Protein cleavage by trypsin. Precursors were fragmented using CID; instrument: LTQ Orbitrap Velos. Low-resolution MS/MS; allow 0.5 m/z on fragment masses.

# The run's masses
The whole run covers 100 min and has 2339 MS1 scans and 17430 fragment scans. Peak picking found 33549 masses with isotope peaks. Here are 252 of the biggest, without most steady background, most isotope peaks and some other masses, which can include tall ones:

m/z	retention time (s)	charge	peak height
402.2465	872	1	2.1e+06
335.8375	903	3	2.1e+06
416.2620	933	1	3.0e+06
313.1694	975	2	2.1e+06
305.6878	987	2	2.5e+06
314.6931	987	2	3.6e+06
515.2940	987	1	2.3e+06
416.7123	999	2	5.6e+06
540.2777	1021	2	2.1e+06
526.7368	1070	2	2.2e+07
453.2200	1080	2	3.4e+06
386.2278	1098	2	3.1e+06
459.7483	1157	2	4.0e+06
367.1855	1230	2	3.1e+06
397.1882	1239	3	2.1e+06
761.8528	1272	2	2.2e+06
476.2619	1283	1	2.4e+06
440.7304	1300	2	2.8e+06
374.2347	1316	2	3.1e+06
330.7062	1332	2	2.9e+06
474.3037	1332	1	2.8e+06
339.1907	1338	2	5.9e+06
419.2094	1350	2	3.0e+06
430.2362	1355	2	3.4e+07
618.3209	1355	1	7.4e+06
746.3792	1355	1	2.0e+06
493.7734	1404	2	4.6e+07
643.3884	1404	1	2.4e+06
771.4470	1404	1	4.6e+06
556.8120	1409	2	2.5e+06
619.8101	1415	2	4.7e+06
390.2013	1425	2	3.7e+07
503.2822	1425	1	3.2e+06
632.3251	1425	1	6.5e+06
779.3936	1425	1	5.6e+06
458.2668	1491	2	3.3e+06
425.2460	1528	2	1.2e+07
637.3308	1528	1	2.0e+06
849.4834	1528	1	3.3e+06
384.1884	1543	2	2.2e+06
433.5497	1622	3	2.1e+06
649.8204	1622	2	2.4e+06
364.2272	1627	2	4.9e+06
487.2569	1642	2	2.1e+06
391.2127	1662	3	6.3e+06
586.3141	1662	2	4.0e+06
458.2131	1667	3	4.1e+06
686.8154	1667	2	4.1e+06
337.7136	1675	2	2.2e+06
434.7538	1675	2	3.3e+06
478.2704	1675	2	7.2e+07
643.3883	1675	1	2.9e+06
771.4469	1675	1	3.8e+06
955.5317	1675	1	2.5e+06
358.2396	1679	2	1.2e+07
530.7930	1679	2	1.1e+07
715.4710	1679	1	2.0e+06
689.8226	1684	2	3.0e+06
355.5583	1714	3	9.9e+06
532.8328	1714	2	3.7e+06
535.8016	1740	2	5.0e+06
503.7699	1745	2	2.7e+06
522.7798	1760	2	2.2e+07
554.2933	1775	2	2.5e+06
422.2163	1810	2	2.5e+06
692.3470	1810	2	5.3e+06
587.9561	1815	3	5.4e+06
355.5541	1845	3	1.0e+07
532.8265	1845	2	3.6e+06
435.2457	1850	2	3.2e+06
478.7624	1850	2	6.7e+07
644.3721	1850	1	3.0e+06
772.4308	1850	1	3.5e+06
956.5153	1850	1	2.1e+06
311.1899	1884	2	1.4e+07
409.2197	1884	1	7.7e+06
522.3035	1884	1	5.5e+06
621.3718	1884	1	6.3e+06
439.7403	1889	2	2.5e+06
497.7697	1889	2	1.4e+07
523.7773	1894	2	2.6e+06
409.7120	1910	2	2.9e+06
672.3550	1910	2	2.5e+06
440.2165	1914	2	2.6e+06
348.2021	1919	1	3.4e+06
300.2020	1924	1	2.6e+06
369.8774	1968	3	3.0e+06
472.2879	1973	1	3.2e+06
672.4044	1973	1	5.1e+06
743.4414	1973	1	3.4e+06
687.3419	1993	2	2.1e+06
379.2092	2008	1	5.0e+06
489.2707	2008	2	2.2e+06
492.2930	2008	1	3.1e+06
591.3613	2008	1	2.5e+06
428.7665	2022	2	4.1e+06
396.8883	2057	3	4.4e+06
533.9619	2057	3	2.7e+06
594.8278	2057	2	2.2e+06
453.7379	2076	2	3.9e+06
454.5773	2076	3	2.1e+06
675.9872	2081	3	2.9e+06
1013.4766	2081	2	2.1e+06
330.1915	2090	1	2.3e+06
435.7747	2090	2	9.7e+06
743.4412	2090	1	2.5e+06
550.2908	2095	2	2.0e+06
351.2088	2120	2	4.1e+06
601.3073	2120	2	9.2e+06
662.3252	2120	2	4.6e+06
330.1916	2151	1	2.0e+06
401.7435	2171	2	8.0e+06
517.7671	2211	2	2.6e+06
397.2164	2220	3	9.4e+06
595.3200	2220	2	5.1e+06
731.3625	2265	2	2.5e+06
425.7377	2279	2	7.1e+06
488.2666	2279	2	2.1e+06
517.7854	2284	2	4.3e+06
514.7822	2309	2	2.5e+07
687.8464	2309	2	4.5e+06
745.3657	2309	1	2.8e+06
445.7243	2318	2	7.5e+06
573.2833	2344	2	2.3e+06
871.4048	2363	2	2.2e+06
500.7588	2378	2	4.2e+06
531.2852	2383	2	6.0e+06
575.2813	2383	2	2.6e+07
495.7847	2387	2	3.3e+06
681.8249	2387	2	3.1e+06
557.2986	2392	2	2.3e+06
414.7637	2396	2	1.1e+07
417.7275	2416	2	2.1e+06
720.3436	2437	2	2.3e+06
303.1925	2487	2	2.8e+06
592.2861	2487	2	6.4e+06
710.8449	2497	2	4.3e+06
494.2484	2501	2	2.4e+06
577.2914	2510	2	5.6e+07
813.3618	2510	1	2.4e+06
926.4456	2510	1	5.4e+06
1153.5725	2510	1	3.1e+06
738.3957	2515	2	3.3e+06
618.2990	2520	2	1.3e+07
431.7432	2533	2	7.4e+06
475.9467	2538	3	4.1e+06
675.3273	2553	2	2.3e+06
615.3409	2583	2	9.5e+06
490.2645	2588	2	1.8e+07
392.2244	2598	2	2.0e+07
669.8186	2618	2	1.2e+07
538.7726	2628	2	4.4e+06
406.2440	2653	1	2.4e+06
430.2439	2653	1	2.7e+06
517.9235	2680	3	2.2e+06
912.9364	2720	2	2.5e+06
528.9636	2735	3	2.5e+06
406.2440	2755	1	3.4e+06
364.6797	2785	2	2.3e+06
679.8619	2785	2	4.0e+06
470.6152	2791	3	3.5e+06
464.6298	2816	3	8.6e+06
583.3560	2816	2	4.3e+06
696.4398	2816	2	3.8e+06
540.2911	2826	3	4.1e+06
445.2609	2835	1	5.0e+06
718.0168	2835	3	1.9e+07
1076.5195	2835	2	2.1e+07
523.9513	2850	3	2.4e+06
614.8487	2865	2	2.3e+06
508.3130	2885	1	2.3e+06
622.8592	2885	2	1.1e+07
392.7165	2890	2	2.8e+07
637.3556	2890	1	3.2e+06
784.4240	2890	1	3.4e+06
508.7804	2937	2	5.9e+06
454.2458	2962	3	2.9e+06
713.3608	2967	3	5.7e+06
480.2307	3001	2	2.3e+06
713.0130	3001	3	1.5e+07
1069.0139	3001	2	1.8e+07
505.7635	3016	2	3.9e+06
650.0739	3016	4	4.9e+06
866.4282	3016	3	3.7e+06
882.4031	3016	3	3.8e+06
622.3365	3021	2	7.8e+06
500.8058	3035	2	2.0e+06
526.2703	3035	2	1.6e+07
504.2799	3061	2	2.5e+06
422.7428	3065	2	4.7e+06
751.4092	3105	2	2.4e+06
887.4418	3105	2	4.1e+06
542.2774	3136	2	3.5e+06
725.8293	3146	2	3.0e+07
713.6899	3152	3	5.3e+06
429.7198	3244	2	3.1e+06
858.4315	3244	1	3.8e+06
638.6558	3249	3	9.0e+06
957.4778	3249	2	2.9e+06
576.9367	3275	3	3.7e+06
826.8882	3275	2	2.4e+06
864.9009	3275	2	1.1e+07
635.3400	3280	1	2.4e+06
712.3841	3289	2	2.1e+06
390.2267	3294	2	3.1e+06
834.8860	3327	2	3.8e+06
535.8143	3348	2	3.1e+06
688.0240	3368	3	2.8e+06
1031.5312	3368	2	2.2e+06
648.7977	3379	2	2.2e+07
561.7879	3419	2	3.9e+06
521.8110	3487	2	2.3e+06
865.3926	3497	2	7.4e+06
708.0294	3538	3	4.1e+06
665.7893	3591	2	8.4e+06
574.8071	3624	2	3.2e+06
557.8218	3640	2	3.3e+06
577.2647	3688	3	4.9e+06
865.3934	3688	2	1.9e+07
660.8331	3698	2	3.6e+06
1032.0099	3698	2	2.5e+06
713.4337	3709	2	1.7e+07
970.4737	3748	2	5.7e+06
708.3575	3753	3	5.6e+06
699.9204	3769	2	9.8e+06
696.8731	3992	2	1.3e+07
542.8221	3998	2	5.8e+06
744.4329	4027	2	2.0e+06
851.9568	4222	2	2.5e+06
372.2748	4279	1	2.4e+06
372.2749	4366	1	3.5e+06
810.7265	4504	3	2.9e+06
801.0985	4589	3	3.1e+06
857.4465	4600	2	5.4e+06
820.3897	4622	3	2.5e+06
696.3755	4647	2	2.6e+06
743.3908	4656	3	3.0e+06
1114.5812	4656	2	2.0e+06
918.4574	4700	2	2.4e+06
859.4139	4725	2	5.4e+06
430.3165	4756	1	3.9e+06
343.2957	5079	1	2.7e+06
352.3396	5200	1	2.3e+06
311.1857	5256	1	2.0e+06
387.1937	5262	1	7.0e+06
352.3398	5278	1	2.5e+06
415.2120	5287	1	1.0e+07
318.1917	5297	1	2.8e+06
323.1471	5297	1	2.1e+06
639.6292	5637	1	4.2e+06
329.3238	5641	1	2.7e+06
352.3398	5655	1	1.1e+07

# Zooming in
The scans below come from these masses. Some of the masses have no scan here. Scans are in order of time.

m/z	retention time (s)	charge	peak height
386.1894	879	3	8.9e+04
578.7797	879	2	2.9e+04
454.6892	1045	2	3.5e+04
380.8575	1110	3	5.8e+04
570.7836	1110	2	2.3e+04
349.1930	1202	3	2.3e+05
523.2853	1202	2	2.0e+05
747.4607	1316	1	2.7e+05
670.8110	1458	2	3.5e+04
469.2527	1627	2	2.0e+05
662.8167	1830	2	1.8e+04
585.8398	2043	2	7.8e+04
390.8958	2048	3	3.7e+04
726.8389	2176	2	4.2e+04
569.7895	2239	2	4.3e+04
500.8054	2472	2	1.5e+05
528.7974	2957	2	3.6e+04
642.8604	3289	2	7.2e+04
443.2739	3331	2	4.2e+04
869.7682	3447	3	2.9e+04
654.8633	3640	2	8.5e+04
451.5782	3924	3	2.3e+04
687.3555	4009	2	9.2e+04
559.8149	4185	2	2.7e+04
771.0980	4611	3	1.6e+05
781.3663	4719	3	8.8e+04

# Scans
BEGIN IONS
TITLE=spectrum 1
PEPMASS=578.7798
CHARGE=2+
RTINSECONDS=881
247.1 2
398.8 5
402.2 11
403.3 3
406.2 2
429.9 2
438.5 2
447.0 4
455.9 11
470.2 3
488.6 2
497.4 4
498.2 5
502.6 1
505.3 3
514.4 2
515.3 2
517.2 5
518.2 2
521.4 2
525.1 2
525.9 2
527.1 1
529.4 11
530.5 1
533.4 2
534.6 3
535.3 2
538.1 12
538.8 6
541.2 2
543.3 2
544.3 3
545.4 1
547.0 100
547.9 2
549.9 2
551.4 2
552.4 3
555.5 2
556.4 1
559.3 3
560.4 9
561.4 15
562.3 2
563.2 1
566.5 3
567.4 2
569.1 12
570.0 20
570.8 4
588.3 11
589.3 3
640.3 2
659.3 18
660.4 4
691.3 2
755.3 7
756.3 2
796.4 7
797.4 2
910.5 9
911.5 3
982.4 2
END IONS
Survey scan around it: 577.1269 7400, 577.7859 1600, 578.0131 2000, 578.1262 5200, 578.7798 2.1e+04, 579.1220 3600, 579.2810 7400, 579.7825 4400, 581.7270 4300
Annotation: 402.2: y3, 517.2: y4, 588.3: y5, 659.3: y6, 796.4: y7, 398.8: y7(2+), 910.5: y8, 455.9: y8(2+), 529.4: y9(2+), 498.2: b4, 569.1: b5, 640.3: b6, 755.3: b7, 982.4: b9, 470.2: a4, 541.2: a5, 570.0: p-H2O(2+), 403.3: y3 M+1, 518.2: y4 M+1, 589.3: y5 M+1, 660.4: y6 M+1, 756.3: b7 M+1, 797.4: y7 M+1, 911.5: y8 M+1
Potential peptides:
1. VM[Oxidation]NHAADNIR (99%)

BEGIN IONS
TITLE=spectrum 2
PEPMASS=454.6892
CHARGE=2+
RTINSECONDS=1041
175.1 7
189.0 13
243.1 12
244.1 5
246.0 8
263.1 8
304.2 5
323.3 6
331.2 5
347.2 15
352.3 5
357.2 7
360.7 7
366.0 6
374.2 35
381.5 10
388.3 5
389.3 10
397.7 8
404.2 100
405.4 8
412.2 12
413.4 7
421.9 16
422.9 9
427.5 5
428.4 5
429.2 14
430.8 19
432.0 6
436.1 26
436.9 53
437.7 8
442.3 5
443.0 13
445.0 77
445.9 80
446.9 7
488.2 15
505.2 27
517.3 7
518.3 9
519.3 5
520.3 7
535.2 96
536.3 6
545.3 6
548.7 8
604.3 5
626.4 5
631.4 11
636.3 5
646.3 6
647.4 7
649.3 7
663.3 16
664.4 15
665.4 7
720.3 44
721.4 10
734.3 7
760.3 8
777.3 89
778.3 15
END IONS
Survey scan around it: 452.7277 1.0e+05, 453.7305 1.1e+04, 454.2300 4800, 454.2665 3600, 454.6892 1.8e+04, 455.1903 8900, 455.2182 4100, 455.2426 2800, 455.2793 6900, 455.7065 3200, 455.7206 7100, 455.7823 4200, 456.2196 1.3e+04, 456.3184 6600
Annotation: 175.1: y1, 347.2: y3, 404.2: y4, 535.2: y5, 663.3: y6, 720.3: y7, 360.7: y7(2+), 777.3: y8, 389.3: y8(2+), 189.0: b2, 246.0: b3, 374.2: b4, 505.2: b5, 734.3: b8, 517.3: y5-H2O, 646.3: y6-NH3, 760.3: y8-NH3, 357.2: b4-NH3, 488.2: b5-NH3, 545.3: b6-NH3, 445.9: p-H2O(2+), 405.4: y4 M+1, 536.3: y5 M+1, 721.4: y7 M+1, 778.3: y8 M+1
Potential peptides:
1. MGGQMGGDR (99%)

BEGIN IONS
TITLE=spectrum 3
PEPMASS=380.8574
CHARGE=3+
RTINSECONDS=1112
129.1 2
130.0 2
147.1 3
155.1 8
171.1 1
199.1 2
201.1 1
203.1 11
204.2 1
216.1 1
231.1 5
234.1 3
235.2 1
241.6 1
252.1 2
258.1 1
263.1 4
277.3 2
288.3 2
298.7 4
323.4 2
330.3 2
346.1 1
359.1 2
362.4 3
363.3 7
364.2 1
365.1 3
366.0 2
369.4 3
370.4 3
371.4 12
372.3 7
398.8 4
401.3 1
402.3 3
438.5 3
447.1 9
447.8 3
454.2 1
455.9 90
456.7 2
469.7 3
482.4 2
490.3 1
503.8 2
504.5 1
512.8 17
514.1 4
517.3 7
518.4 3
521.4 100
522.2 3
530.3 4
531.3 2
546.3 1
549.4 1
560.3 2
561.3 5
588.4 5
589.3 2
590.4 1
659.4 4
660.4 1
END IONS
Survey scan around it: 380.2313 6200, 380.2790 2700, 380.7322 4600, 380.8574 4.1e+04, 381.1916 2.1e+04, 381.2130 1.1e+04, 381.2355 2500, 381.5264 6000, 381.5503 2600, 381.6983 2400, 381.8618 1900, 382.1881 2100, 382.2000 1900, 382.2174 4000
Against scan 1, this peptide measures about 15.99 Da lighter. The peaks in common include scan 1's y3, y4, y5, y6, y7(2+) and y8(2+). Shifted by that mass, divided by the ion's charge: that scan's b4 to 482.4, y9(2+) to 521.4.
Annotation: 402.3: y3, 517.3: y4, 588.4: y5, 659.4: y6, 398.8: y7(2+), 455.9: y8(2+), 521.4: y9(2+), 231.1: b2, 482.4: b4, 277.3: b5(2+), 203.1: a2, 447.1: y8-H2O(2+) or y8-NH3(2+), 518.4: y4 M+1, 589.3: y5 M+1, 660.4: y6 M+1
Potential peptides:
1. VMNHAADNIR (99%)

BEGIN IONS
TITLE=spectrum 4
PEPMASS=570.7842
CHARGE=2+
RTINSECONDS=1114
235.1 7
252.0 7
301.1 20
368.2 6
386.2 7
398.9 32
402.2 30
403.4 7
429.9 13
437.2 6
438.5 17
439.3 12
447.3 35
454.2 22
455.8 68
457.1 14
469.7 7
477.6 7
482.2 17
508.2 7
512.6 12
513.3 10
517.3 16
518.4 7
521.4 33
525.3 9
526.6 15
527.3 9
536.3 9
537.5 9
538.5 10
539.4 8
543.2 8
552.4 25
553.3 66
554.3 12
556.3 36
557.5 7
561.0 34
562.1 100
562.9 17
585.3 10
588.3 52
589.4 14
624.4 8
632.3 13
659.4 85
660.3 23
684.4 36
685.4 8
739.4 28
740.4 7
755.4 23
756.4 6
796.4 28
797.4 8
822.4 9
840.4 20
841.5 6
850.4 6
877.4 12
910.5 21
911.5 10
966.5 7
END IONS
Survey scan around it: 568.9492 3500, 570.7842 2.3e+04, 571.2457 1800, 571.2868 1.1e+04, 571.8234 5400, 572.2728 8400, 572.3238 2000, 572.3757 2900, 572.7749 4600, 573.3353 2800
The same neutral mass as scan 3, at another charge and at about the same time. Recurring here: that scan's b4, y3, y4, y5, y6, y7(2+), y8(2+) and y9(2+).
Annotation: 402.2: y3, 517.3: y4, 588.3: y5, 659.4: y6, 796.4: y7, 398.9: y7(2+), 910.5: y8, 455.8: y8(2+), 521.4: y9(2+), 482.2: b4, 553.3: b5, 624.4: b6, 739.4: b7, 966.5: b9, 536.3: b5-NH3, 454.2: a4, 525.3: a5, 562.1: p-H2O(2+), 403.4: y3 M+1, 518.4: y4 M+1, 554.3: b5 M+1, 589.4: y5 M+1, 660.3: y6 M+1, 740.4: b7 M+1, 797.4: y7 M+1, 911.5: y8 M+1
Potential peptides:
1. VMNHAADNIR (99%)

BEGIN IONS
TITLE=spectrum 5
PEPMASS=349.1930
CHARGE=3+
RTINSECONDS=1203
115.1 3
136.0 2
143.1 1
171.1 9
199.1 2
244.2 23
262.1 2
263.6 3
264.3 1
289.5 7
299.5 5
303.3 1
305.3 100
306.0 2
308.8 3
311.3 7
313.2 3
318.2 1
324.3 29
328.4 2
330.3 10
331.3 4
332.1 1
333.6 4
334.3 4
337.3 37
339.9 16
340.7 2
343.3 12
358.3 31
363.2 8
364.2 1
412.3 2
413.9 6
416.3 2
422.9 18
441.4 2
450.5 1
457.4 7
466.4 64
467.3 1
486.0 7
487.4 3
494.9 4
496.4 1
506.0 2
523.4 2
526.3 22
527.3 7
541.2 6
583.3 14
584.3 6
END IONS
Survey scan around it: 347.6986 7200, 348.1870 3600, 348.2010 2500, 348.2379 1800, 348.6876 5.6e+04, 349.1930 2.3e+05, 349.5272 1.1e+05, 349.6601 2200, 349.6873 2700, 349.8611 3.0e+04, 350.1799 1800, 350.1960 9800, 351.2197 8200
Annotation: 487.4: y4, 244.2: y4(2+), 308.8: y5(2+), 358.3: y6(2+), 422.9: y7(2+), 466.4: y8(2+), 494.9: y9(2+), 330.3: y9(3+), 115.1: b2, 313.2: b4-H2O, 541.2: b6-H2O, 343.3: p-H2O(3+)
Potential peptides:
1. GGSEVEALRK (99%)

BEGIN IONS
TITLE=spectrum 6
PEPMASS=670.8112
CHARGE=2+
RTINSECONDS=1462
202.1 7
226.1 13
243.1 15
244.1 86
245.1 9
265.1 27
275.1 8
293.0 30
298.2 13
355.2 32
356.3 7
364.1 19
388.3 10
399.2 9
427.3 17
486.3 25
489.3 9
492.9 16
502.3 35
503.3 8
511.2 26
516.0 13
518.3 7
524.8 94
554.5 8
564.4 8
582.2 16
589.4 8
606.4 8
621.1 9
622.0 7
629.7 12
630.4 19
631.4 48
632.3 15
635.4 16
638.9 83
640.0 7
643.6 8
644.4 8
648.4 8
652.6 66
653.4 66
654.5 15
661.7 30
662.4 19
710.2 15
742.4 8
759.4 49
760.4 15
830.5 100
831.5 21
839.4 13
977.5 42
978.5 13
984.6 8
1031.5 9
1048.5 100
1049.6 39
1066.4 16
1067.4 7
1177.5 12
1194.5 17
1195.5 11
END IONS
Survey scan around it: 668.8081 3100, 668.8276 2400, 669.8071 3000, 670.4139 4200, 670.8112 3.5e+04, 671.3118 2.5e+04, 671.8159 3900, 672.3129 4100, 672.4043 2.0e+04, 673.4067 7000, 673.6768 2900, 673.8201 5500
Annotation: 388.3: y3, 502.3: y4, 631.4: y5, 759.4: y6, 830.5: y7, 977.5: y8, 489.3: y8(2+), 1048.5: y9, 524.8: y9(2+), 589.4: y10(2+), 293.0: b2, 364.1: b3, 511.2: b4, 582.2: b5, 710.2: b6, 839.4: b7, 1066.4: b9, 1194.5: b10, 742.4: y6-NH3, 1031.5: y9-NH3, 265.1: a2, 275.1: b2-H2O or y2, 1177.5: y10 or b10-NH3, 661.7: p-H2O(2+), 503.3: y4 M+1, 632.3: y5 M+1, 760.4: y6 M+1, 831.5: y7 M+1, 978.5: y8 M+1, 1049.6: y9 M+1, 1067.4: b9 M+1, 1195.5: b10 M+1
Potential peptides:
1. YEAM[Oxidation]AQENLQK (99%)

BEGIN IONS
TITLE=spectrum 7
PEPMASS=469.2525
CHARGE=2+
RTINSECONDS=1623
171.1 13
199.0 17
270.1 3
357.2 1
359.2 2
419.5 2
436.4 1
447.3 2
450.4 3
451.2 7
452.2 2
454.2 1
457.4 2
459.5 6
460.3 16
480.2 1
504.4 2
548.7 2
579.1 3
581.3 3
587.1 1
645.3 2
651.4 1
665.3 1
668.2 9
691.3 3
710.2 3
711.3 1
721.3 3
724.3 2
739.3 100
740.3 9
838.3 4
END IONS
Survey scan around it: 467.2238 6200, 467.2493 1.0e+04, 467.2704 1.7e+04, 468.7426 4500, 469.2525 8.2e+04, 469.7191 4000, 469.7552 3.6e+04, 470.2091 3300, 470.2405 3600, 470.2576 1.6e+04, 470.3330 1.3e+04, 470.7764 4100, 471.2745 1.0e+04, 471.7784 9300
Annotation: 581.3: y5, 668.2: y6, 739.3: y7, 838.3: y8, 199.0: b2, 270.1: b3, 721.3: y7-H2O, 171.1: a2, 460.3: p-H2O(2+), 740.3: y7 M+1
Potential peptides:
1. VVASTFADK (99%)

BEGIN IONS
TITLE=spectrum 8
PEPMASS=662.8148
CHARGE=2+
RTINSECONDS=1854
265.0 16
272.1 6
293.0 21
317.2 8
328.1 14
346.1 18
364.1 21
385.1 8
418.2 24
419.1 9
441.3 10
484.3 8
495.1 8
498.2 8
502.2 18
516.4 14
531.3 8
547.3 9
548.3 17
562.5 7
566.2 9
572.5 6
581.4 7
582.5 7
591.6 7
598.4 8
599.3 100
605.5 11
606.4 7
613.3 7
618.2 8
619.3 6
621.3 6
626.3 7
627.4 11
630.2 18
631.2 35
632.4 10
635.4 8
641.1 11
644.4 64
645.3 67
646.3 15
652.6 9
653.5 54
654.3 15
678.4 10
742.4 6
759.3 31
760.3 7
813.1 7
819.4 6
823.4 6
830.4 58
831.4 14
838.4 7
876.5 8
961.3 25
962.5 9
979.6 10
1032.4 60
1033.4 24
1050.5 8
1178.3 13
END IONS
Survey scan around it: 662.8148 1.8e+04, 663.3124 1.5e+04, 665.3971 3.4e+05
Relative to scan 6, this peptide measures about 15.99 Da lighter. The peaks in common include that scan's b2, b3, y4, y5, y6 and y7. Shifted by that mass: that scan's b4 to 495.1, b5 to 566.2, b7 to 823.4, b9 to 1050.5, b10 to 1178.3.
Annotation: 502.2: y4, 631.2: y5, 759.3: y6, 830.4: y7, 961.3: y8, 1032.4: y9, 581.4: y10(2+), 293.0: b2, 364.1: b3, 495.1: b4, 566.2: b5, 823.4: b7, 1050.5: b9, 1178.3: b10, 613.3: y5-H2O, 742.4: y6-NH3, 346.1: b3-H2O, 265.0: a2, 653.5: p-H2O(2+), 632.4: y5 M+1, 760.3: y6 M+1, 831.4: y7 M+1, 962.5: y8 M+1, 1033.4: y9 M+1
Potential peptides:
1. YEAMAQENLQK (99%)

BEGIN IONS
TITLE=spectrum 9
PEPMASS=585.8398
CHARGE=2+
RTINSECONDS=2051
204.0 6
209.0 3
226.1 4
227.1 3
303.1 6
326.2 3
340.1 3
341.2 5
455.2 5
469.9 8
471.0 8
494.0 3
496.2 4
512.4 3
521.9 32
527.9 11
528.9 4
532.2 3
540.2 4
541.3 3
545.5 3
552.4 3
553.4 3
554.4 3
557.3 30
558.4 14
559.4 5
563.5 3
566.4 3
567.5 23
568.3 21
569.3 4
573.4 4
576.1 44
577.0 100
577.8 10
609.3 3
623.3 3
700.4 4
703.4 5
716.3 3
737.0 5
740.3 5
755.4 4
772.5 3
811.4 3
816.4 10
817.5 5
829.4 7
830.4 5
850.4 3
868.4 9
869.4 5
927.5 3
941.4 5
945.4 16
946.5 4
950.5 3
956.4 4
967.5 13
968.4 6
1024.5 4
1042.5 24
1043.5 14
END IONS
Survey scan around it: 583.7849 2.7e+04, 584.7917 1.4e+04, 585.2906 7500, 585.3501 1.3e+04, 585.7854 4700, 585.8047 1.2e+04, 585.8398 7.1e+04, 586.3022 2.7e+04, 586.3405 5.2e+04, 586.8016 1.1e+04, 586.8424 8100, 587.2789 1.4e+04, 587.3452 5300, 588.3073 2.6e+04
Annotation: 204.0: y2, 303.1: y3, 703.4: y7, 816.4: y8, 945.4: y9, 1042.5: y10, 521.9: y10(2+), 226.1: b2, 755.4: b7, 868.4: b8, 967.5: b9, 927.5: y9-H2O, 209.0: b2-NH3, 850.4: b8-H2O, 950.5: b9-NH3, 577.0: p-H2O(2+), 817.5: y8 M+1, 869.4: b8 M+1, 946.5: y9 M+1, 968.4: b9 M+1, 1043.5: y10 M+1
Potential peptides:
1. KPELDATIVGK (99%)

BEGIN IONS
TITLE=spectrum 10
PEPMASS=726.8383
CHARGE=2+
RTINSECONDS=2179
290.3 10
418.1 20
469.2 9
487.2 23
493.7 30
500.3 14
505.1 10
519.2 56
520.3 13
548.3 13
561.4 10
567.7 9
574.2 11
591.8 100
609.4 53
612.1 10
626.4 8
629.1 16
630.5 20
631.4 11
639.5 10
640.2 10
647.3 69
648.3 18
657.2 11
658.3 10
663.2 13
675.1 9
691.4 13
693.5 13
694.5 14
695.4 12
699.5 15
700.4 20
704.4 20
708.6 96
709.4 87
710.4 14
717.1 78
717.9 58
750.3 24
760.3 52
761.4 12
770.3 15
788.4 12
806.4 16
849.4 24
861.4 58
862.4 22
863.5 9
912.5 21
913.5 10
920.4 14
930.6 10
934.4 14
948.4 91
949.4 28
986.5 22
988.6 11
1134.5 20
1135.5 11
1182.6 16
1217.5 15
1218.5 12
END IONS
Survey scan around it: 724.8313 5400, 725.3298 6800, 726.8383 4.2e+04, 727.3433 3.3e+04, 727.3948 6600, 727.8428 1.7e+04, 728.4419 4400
Annotation: 418.1: y3, 519.2: y4, 647.3: y5, 760.3: y6, 861.4: y7, 948.4: y8, 1134.5: y9, 567.7: y9(2+), 505.1: b5, 806.4: b8, 934.4: b9, 487.2: b5-H2O, 574.2: b6-H2O, 788.4: b8-H2O, 520.3: y4 M+1, 648.3: y5 M+1, 761.4: y6 M+1, 862.4: y7 M+1, 949.4: y8 M+1, 1135.5: y9 M+1
Potential peptides:
1. SSGSWSTLQTQDR (99%)

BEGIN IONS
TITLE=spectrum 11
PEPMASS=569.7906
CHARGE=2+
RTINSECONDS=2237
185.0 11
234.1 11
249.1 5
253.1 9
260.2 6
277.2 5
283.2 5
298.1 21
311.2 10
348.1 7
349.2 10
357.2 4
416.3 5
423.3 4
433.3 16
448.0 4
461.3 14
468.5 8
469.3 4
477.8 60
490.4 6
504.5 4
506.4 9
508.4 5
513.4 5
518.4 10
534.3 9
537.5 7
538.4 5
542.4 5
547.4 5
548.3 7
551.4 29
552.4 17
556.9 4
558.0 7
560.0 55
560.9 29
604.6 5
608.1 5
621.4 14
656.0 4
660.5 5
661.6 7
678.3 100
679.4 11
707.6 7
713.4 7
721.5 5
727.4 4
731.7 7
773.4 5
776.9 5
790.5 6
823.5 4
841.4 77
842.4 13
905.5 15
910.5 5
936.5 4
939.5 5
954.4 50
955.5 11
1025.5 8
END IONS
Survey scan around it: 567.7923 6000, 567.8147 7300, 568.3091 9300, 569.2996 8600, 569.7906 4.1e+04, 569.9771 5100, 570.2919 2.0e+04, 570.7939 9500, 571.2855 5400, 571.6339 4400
Annotation: 234.1: y2, 349.2: y3, 534.3: y5, 621.4: y6, 311.2: y6(2+), 678.3: y7, 841.4: y8, 954.4: y9, 477.8: y9(2+), 1025.5: y10, 513.4: y10(2+), 185.0: b2, 298.1: b3, 461.3: b4, 518.4: b5, 790.5: b8, 905.5: b9, 823.5: y8-H2O, 936.5: y9-H2O, 773.4: b8-NH3, 433.3: a4, 490.4: a5, 679.4: y7 M+1, 842.4: y8 M+1, 955.5: y9 M+1
Potential peptides:
1. IALYGSNAN[Deamidated]SK (95%)

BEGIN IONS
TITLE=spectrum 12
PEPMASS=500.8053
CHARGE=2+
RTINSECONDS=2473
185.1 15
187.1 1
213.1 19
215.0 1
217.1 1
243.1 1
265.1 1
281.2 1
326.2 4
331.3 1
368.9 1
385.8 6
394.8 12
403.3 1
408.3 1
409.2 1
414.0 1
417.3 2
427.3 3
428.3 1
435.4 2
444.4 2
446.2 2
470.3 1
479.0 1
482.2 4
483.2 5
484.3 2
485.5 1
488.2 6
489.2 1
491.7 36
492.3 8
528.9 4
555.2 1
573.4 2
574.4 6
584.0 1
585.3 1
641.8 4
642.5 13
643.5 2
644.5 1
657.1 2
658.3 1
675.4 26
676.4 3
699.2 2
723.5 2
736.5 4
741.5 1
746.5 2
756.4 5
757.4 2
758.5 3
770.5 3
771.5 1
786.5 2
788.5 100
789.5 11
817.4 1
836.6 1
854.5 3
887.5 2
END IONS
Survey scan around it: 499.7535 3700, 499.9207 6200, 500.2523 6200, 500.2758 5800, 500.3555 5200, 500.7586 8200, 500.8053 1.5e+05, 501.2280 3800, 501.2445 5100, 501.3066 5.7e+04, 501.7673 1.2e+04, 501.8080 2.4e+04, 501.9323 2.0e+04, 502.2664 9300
Annotation: 446.2: y4, 574.4: y5, 675.4: y6, 788.5: y7, 394.8: y7(2+), 887.5: y8, 213.1: b2, 326.2: b3, 427.3: b4, 854.5: b8, 770.5: y7-H2O, 385.8: y7-H2O(2+), 185.1: a2, 491.7: p-H2O(2+), 676.4: y6 M+1, 789.5: y7 M+1
Potential peptides:
1. LVLTQDAIK (99%)

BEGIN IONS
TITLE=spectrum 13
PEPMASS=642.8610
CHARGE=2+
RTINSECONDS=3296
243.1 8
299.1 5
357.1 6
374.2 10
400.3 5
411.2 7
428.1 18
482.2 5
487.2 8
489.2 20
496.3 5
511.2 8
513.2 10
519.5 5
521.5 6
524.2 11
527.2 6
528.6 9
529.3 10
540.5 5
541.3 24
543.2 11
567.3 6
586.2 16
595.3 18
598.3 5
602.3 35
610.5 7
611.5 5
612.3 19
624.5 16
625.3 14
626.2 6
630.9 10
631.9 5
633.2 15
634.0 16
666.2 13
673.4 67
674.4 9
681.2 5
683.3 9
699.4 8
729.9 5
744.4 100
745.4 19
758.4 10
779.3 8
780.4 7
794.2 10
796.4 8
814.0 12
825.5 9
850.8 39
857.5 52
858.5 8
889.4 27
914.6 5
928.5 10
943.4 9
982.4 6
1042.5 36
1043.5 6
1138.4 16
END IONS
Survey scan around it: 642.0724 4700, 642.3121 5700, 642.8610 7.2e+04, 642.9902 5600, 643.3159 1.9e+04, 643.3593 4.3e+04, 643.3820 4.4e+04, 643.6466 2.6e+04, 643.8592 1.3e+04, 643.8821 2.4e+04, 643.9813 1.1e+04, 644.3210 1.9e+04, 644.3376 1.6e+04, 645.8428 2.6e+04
Annotation: 374.2: y4, 489.2: y5, 602.3: y6, 673.4: y7, 744.4: y8, 857.5: y9, 928.5: y10, 1042.5: y11, 586.2: y12(2+), 243.1: b2, 357.1: b3, 428.1: b4, 541.3: b5, 612.3: b6, 683.3: b7, 796.4: b8, 982.4: b10, 411.2: b4-NH3, 524.2: b5-NH3, 595.3: b6-NH3, 666.2: b7-NH3, 779.3: b8-NH3, 400.3: a4, 513.2: a5, 634.0: p-H2O(2+), 674.4: y7 M+1, 745.4: y8 M+1, 858.5: y9 M+1, 1043.5: y11 M+1
Potential peptides:
1. LENALAAIDAGVK (99%)

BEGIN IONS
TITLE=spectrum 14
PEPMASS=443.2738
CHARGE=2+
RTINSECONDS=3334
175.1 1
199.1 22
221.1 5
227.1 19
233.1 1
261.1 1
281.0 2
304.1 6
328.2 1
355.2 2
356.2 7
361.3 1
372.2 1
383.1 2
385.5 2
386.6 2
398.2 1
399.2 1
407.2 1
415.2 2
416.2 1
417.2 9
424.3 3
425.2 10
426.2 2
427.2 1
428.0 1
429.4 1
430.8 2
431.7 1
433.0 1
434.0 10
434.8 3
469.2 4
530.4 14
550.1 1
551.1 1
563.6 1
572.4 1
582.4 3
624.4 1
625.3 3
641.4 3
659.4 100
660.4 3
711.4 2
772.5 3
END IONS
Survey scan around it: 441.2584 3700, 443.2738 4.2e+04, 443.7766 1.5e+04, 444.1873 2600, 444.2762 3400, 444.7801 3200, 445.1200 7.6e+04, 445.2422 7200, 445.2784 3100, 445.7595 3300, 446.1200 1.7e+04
Annotation: 304.1: y2, 417.2: y3, 530.4: y4, 659.4: y5, 772.5: y6, 227.1: b2, 356.2: b3, 469.2: b4, 582.4: b5, 641.4: y5-H2O, 199.1: a2, 434.0: p-H2O(2+), 660.4: y5 M+1
Potential peptides:
1. LLELLER (95%)

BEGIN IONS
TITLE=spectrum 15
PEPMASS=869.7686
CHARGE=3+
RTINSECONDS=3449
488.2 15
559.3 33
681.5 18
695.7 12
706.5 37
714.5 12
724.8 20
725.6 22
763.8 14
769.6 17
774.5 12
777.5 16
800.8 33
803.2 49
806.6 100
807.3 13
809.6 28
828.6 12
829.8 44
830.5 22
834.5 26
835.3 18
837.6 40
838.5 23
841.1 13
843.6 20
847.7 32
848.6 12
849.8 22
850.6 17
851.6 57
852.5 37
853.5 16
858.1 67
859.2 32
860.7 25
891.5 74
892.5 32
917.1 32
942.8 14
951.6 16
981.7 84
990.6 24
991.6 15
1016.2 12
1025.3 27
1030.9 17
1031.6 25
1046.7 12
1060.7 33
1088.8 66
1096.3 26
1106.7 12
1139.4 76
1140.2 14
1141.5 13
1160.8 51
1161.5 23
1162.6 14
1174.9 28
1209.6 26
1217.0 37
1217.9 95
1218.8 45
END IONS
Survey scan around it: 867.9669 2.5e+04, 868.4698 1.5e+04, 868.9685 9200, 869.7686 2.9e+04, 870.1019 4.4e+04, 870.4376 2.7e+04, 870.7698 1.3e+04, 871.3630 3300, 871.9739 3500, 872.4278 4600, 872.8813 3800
Annotation: 488.2: y4, 559.3: y5, 706.5: y6, 834.5: y7, 891.5: y8, 990.6: y9, 681.5: y12(2+), 774.5: y14(2+), 803.2: y15(2+), 917.1: y17(2+), 981.7: y18(2+), 1088.8: y20(2+), 1139.4: y21(2+), 1174.9: y22(2+), 809.6: b16(2+), 951.6: b19(2+), 1025.3: b20(2+), 1096.3: b22(2+), 1160.8: b23(2+), 1217.0: b24(2+), 1016.2: b20-H2O(2+), 1060.7: b21(2+) or b11, 835.3: y7 M+1, 892.5: y8 M+1, 991.6: y9 M+1
Potential peptides:
1. ATSATDVEVEGVSKQDVGQFAAEIR (99%)

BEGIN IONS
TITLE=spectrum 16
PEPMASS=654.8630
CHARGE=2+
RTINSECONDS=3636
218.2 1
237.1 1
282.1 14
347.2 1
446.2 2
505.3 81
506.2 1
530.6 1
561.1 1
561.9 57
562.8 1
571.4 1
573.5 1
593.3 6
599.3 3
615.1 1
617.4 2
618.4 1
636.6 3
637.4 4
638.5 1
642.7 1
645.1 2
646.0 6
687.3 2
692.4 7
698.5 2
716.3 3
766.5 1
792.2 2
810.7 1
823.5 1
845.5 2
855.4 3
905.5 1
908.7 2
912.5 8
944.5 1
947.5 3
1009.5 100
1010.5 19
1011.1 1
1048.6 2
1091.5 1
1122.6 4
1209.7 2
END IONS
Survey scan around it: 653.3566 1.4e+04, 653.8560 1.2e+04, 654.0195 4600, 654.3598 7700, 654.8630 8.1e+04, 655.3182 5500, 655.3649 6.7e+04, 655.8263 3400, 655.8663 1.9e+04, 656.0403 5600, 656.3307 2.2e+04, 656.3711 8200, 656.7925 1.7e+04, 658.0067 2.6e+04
Annotation: 218.2: y2, 347.2: y3, 446.2: y4, 593.3: y5, 692.4: y6, 855.4: y7, 912.5: y8, 1009.5: y9, 505.3: y9(2+), 1122.6: y10, 561.9: y10(2+), 1209.7: y11, 716.3: b7, 1091.5: b10, 282.1: b3-H2O, 599.3: b6-H2O, 646.0: p-H2O(2+), 1010.5: y9 M+1
Potential peptides:
1. VSLPGYVFVEAK (99%)

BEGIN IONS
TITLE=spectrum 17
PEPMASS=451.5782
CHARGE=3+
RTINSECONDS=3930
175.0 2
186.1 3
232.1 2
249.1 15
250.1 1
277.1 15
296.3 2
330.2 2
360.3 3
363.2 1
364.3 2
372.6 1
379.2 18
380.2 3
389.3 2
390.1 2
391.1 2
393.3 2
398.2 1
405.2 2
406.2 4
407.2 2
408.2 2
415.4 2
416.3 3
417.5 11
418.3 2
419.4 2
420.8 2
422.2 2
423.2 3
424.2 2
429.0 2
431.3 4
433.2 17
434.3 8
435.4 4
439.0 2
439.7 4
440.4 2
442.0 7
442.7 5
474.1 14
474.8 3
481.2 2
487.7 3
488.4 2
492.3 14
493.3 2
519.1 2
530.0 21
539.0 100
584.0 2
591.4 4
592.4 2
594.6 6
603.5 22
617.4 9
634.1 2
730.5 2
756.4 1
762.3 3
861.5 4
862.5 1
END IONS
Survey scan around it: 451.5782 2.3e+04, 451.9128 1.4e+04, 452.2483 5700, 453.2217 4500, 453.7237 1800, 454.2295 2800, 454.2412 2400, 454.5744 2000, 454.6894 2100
Annotation: 379.2: y3, 492.3: y4, 591.4: y5, 360.3: y6(2+), 474.1: y8(2+), 539.0: y9(2+), 603.5: y10(2+), 277.1: b2, 406.2: b3, 762.3: b6, 861.5: b7, 431.3: b7(2+), 530.0: y9-H2O(2+), 422.2: b7-H2O(2+), 249.1: a2, 380.2: y3 M+1, 493.3: y4 M+1, 592.4: y5 M+1, 862.5: b7 M+1
Potential peptides:
1. FEEIN[Deamidated]KVLFGR (98%)

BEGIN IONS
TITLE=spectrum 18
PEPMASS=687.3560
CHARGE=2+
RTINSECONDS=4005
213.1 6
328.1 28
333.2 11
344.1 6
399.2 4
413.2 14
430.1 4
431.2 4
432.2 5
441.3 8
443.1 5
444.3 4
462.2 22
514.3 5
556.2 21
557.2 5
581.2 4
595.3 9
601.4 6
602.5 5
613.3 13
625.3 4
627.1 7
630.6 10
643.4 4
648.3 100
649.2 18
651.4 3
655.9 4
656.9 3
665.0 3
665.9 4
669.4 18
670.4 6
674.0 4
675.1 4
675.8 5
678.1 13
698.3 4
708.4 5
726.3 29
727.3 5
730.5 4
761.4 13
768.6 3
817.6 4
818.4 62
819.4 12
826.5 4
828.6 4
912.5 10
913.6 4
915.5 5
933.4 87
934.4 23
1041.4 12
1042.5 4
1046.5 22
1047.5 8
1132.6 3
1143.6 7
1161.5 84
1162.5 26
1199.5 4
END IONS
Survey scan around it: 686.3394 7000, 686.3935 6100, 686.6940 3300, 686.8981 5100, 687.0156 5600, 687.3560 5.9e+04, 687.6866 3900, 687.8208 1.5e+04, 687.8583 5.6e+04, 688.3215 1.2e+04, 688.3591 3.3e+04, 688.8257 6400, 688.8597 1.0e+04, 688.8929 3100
Annotation: 333.2: y3, 462.2: y4, 648.3: y5, 761.4: y6, 818.4: y7, 933.4: y8, 1046.5: y9, 1161.5: y10, 213.1: b2, 328.1: b3, 441.3: b4, 556.2: b5, 613.3: b6, 726.3: b7, 912.5: b8, 1041.4: b9, 1199.5: b11, 915.5: y8-H2O, 1143.6: y10-H2O, 595.3: b6-H2O, 708.4: b7-H2O, 413.2: a4, 678.1: p-H2O(2+), 557.2: b5 M+1, 649.2: y5 M+1, 727.3: b7 M+1, 819.4: y7 M+1, 913.6: b8 M+1, 934.4: y8 M+1, 1042.5: b9 M+1, 1047.5: y9 M+1, 1162.5: y10 M+1
Potential peptides:
1. IVDIDGIWEGTR (99%)

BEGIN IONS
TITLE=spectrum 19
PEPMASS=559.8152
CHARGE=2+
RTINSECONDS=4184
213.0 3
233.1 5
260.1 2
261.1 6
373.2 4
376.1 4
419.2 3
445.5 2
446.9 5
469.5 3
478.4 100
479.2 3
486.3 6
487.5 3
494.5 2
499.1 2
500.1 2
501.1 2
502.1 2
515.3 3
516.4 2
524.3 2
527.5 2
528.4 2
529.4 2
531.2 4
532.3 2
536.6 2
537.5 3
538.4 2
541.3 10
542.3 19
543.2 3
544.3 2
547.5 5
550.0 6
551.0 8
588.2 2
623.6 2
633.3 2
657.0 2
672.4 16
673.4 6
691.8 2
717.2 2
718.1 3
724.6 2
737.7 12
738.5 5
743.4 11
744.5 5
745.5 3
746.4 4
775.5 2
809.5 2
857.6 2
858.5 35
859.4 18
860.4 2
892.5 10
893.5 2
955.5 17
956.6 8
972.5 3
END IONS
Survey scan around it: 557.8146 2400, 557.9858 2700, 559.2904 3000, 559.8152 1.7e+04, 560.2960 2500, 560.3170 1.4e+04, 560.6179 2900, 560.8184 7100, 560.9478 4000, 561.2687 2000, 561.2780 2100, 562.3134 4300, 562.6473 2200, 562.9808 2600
Annotation: 260.1: y2, 373.2: y3, 486.3: y4, 672.4: y5, 743.4: y6, 858.5: y7, 955.5: y8, 478.4: y8(2+), 261.1: b2, 376.1: b3, 633.3: b5, 746.4: b6, 859.4: b7, 972.5: b8, 233.1: a2, 419.2: a4, 551.0: p-H2O(2+), 673.4: y5 M+1, 744.5: y6 M+1, 860.4: b7 M+1, 956.6: y8 M+1
Potential peptides:
1. YPDAWLLLK (99%)

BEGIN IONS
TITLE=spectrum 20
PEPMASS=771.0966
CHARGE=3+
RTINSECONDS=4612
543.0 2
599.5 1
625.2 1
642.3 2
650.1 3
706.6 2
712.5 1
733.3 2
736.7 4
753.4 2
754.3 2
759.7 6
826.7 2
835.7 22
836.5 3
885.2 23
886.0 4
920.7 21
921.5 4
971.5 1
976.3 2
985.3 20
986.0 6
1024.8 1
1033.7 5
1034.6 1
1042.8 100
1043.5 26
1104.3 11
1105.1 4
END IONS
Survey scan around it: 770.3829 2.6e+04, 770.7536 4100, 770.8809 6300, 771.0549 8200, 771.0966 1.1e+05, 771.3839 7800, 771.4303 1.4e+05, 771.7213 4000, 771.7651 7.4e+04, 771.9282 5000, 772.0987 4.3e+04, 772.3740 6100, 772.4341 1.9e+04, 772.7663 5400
Annotation: 650.1: y12(2+), 706.6: y13(2+), 835.7: y15(2+), 885.2: y16(2+), 920.7: y17(2+), 985.3: y18(2+), 1042.8: y19(2+), 1033.7: y19-H2O(2+), 753.4: b7-H2O
Potential peptides:
1. NLDEAVEELTLISGQKPLITK (99%)

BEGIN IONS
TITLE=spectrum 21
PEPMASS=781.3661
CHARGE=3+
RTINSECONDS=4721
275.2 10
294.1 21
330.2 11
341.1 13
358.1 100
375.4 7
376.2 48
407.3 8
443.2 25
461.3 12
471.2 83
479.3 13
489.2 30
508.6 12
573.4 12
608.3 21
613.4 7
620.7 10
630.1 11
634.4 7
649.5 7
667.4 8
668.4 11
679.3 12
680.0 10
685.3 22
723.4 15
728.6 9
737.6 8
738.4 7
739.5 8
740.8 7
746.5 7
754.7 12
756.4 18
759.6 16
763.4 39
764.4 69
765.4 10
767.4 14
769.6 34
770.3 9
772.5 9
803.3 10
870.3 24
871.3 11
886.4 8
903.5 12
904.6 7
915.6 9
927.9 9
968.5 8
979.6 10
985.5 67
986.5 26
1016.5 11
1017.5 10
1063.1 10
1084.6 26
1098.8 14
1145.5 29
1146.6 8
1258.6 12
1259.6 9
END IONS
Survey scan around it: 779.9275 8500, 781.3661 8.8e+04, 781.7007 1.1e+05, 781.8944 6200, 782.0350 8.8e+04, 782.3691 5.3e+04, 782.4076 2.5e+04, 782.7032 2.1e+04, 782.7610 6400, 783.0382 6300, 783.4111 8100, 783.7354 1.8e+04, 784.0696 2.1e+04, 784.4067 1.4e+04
Annotation: 479.3: y4, 608.3: y5, 723.4: y6, 870.3: y7, 985.5: y8, 1084.6: y9, 443.2: b5, 685.3: b7, 756.4: b8, 903.5: b9, 1016.5: b10, 1145.5: b11, 573.4: b11(2+), 1258.6: b12, 630.1: b12(2+), 679.3: b13(2+), 1063.1: b19(2+), 461.3: y4-H2O, 968.5: y8-NH3, 667.4: b7-H2O, 668.4: b7-NH3, 1098.8: b20(2+) or y20-H2O(2+), 871.3: y7 M+1, 904.6: b9 M+1, 986.5: y8 M+1, 1146.6: b11 M+1, 1259.6: b12 M+1
Potential peptides:
1. QGDAAEIAFIELVDFDENM[Oxidation]AK (99%)

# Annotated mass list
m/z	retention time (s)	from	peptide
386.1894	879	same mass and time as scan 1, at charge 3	VM[Oxidation]NHAADNIR
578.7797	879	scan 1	VM[Oxidation]NHAADNIR
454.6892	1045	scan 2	MGGQMGGDR
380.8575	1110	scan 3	VMNHAADNIR
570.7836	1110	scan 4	VMNHAADNIR
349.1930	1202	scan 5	GGSEVEALRK
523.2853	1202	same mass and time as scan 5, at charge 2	GGSEVEALRK
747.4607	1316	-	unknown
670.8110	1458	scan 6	YEAM[Oxidation]AQENLQK
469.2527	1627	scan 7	VVASTFADK
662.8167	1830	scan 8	YEAMAQENLQK
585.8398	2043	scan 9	KPELDATIVGK
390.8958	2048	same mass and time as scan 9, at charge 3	KPELDATIVGK
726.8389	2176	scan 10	SSGSWSTLQTQDR
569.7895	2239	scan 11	IALYGSNAN[Deamidated]SK
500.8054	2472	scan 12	LVLTQDAIK
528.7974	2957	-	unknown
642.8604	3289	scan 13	LENALAAIDAGVK
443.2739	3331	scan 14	LLELLER
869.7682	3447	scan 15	ATSATDVEVEGVSKQDVGQFAAEIR
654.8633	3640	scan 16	VSLPGYVFVEAK
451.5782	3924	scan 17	FEEIN[Deamidated]KVLFGR
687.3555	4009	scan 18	IVDIDGIWEGTR
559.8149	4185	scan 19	YPDAWLLLK
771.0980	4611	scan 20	NLDEAVEELTLISGQKPLITK
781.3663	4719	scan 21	QGDAAEIAFIELVDFDENM[Oxidation]AK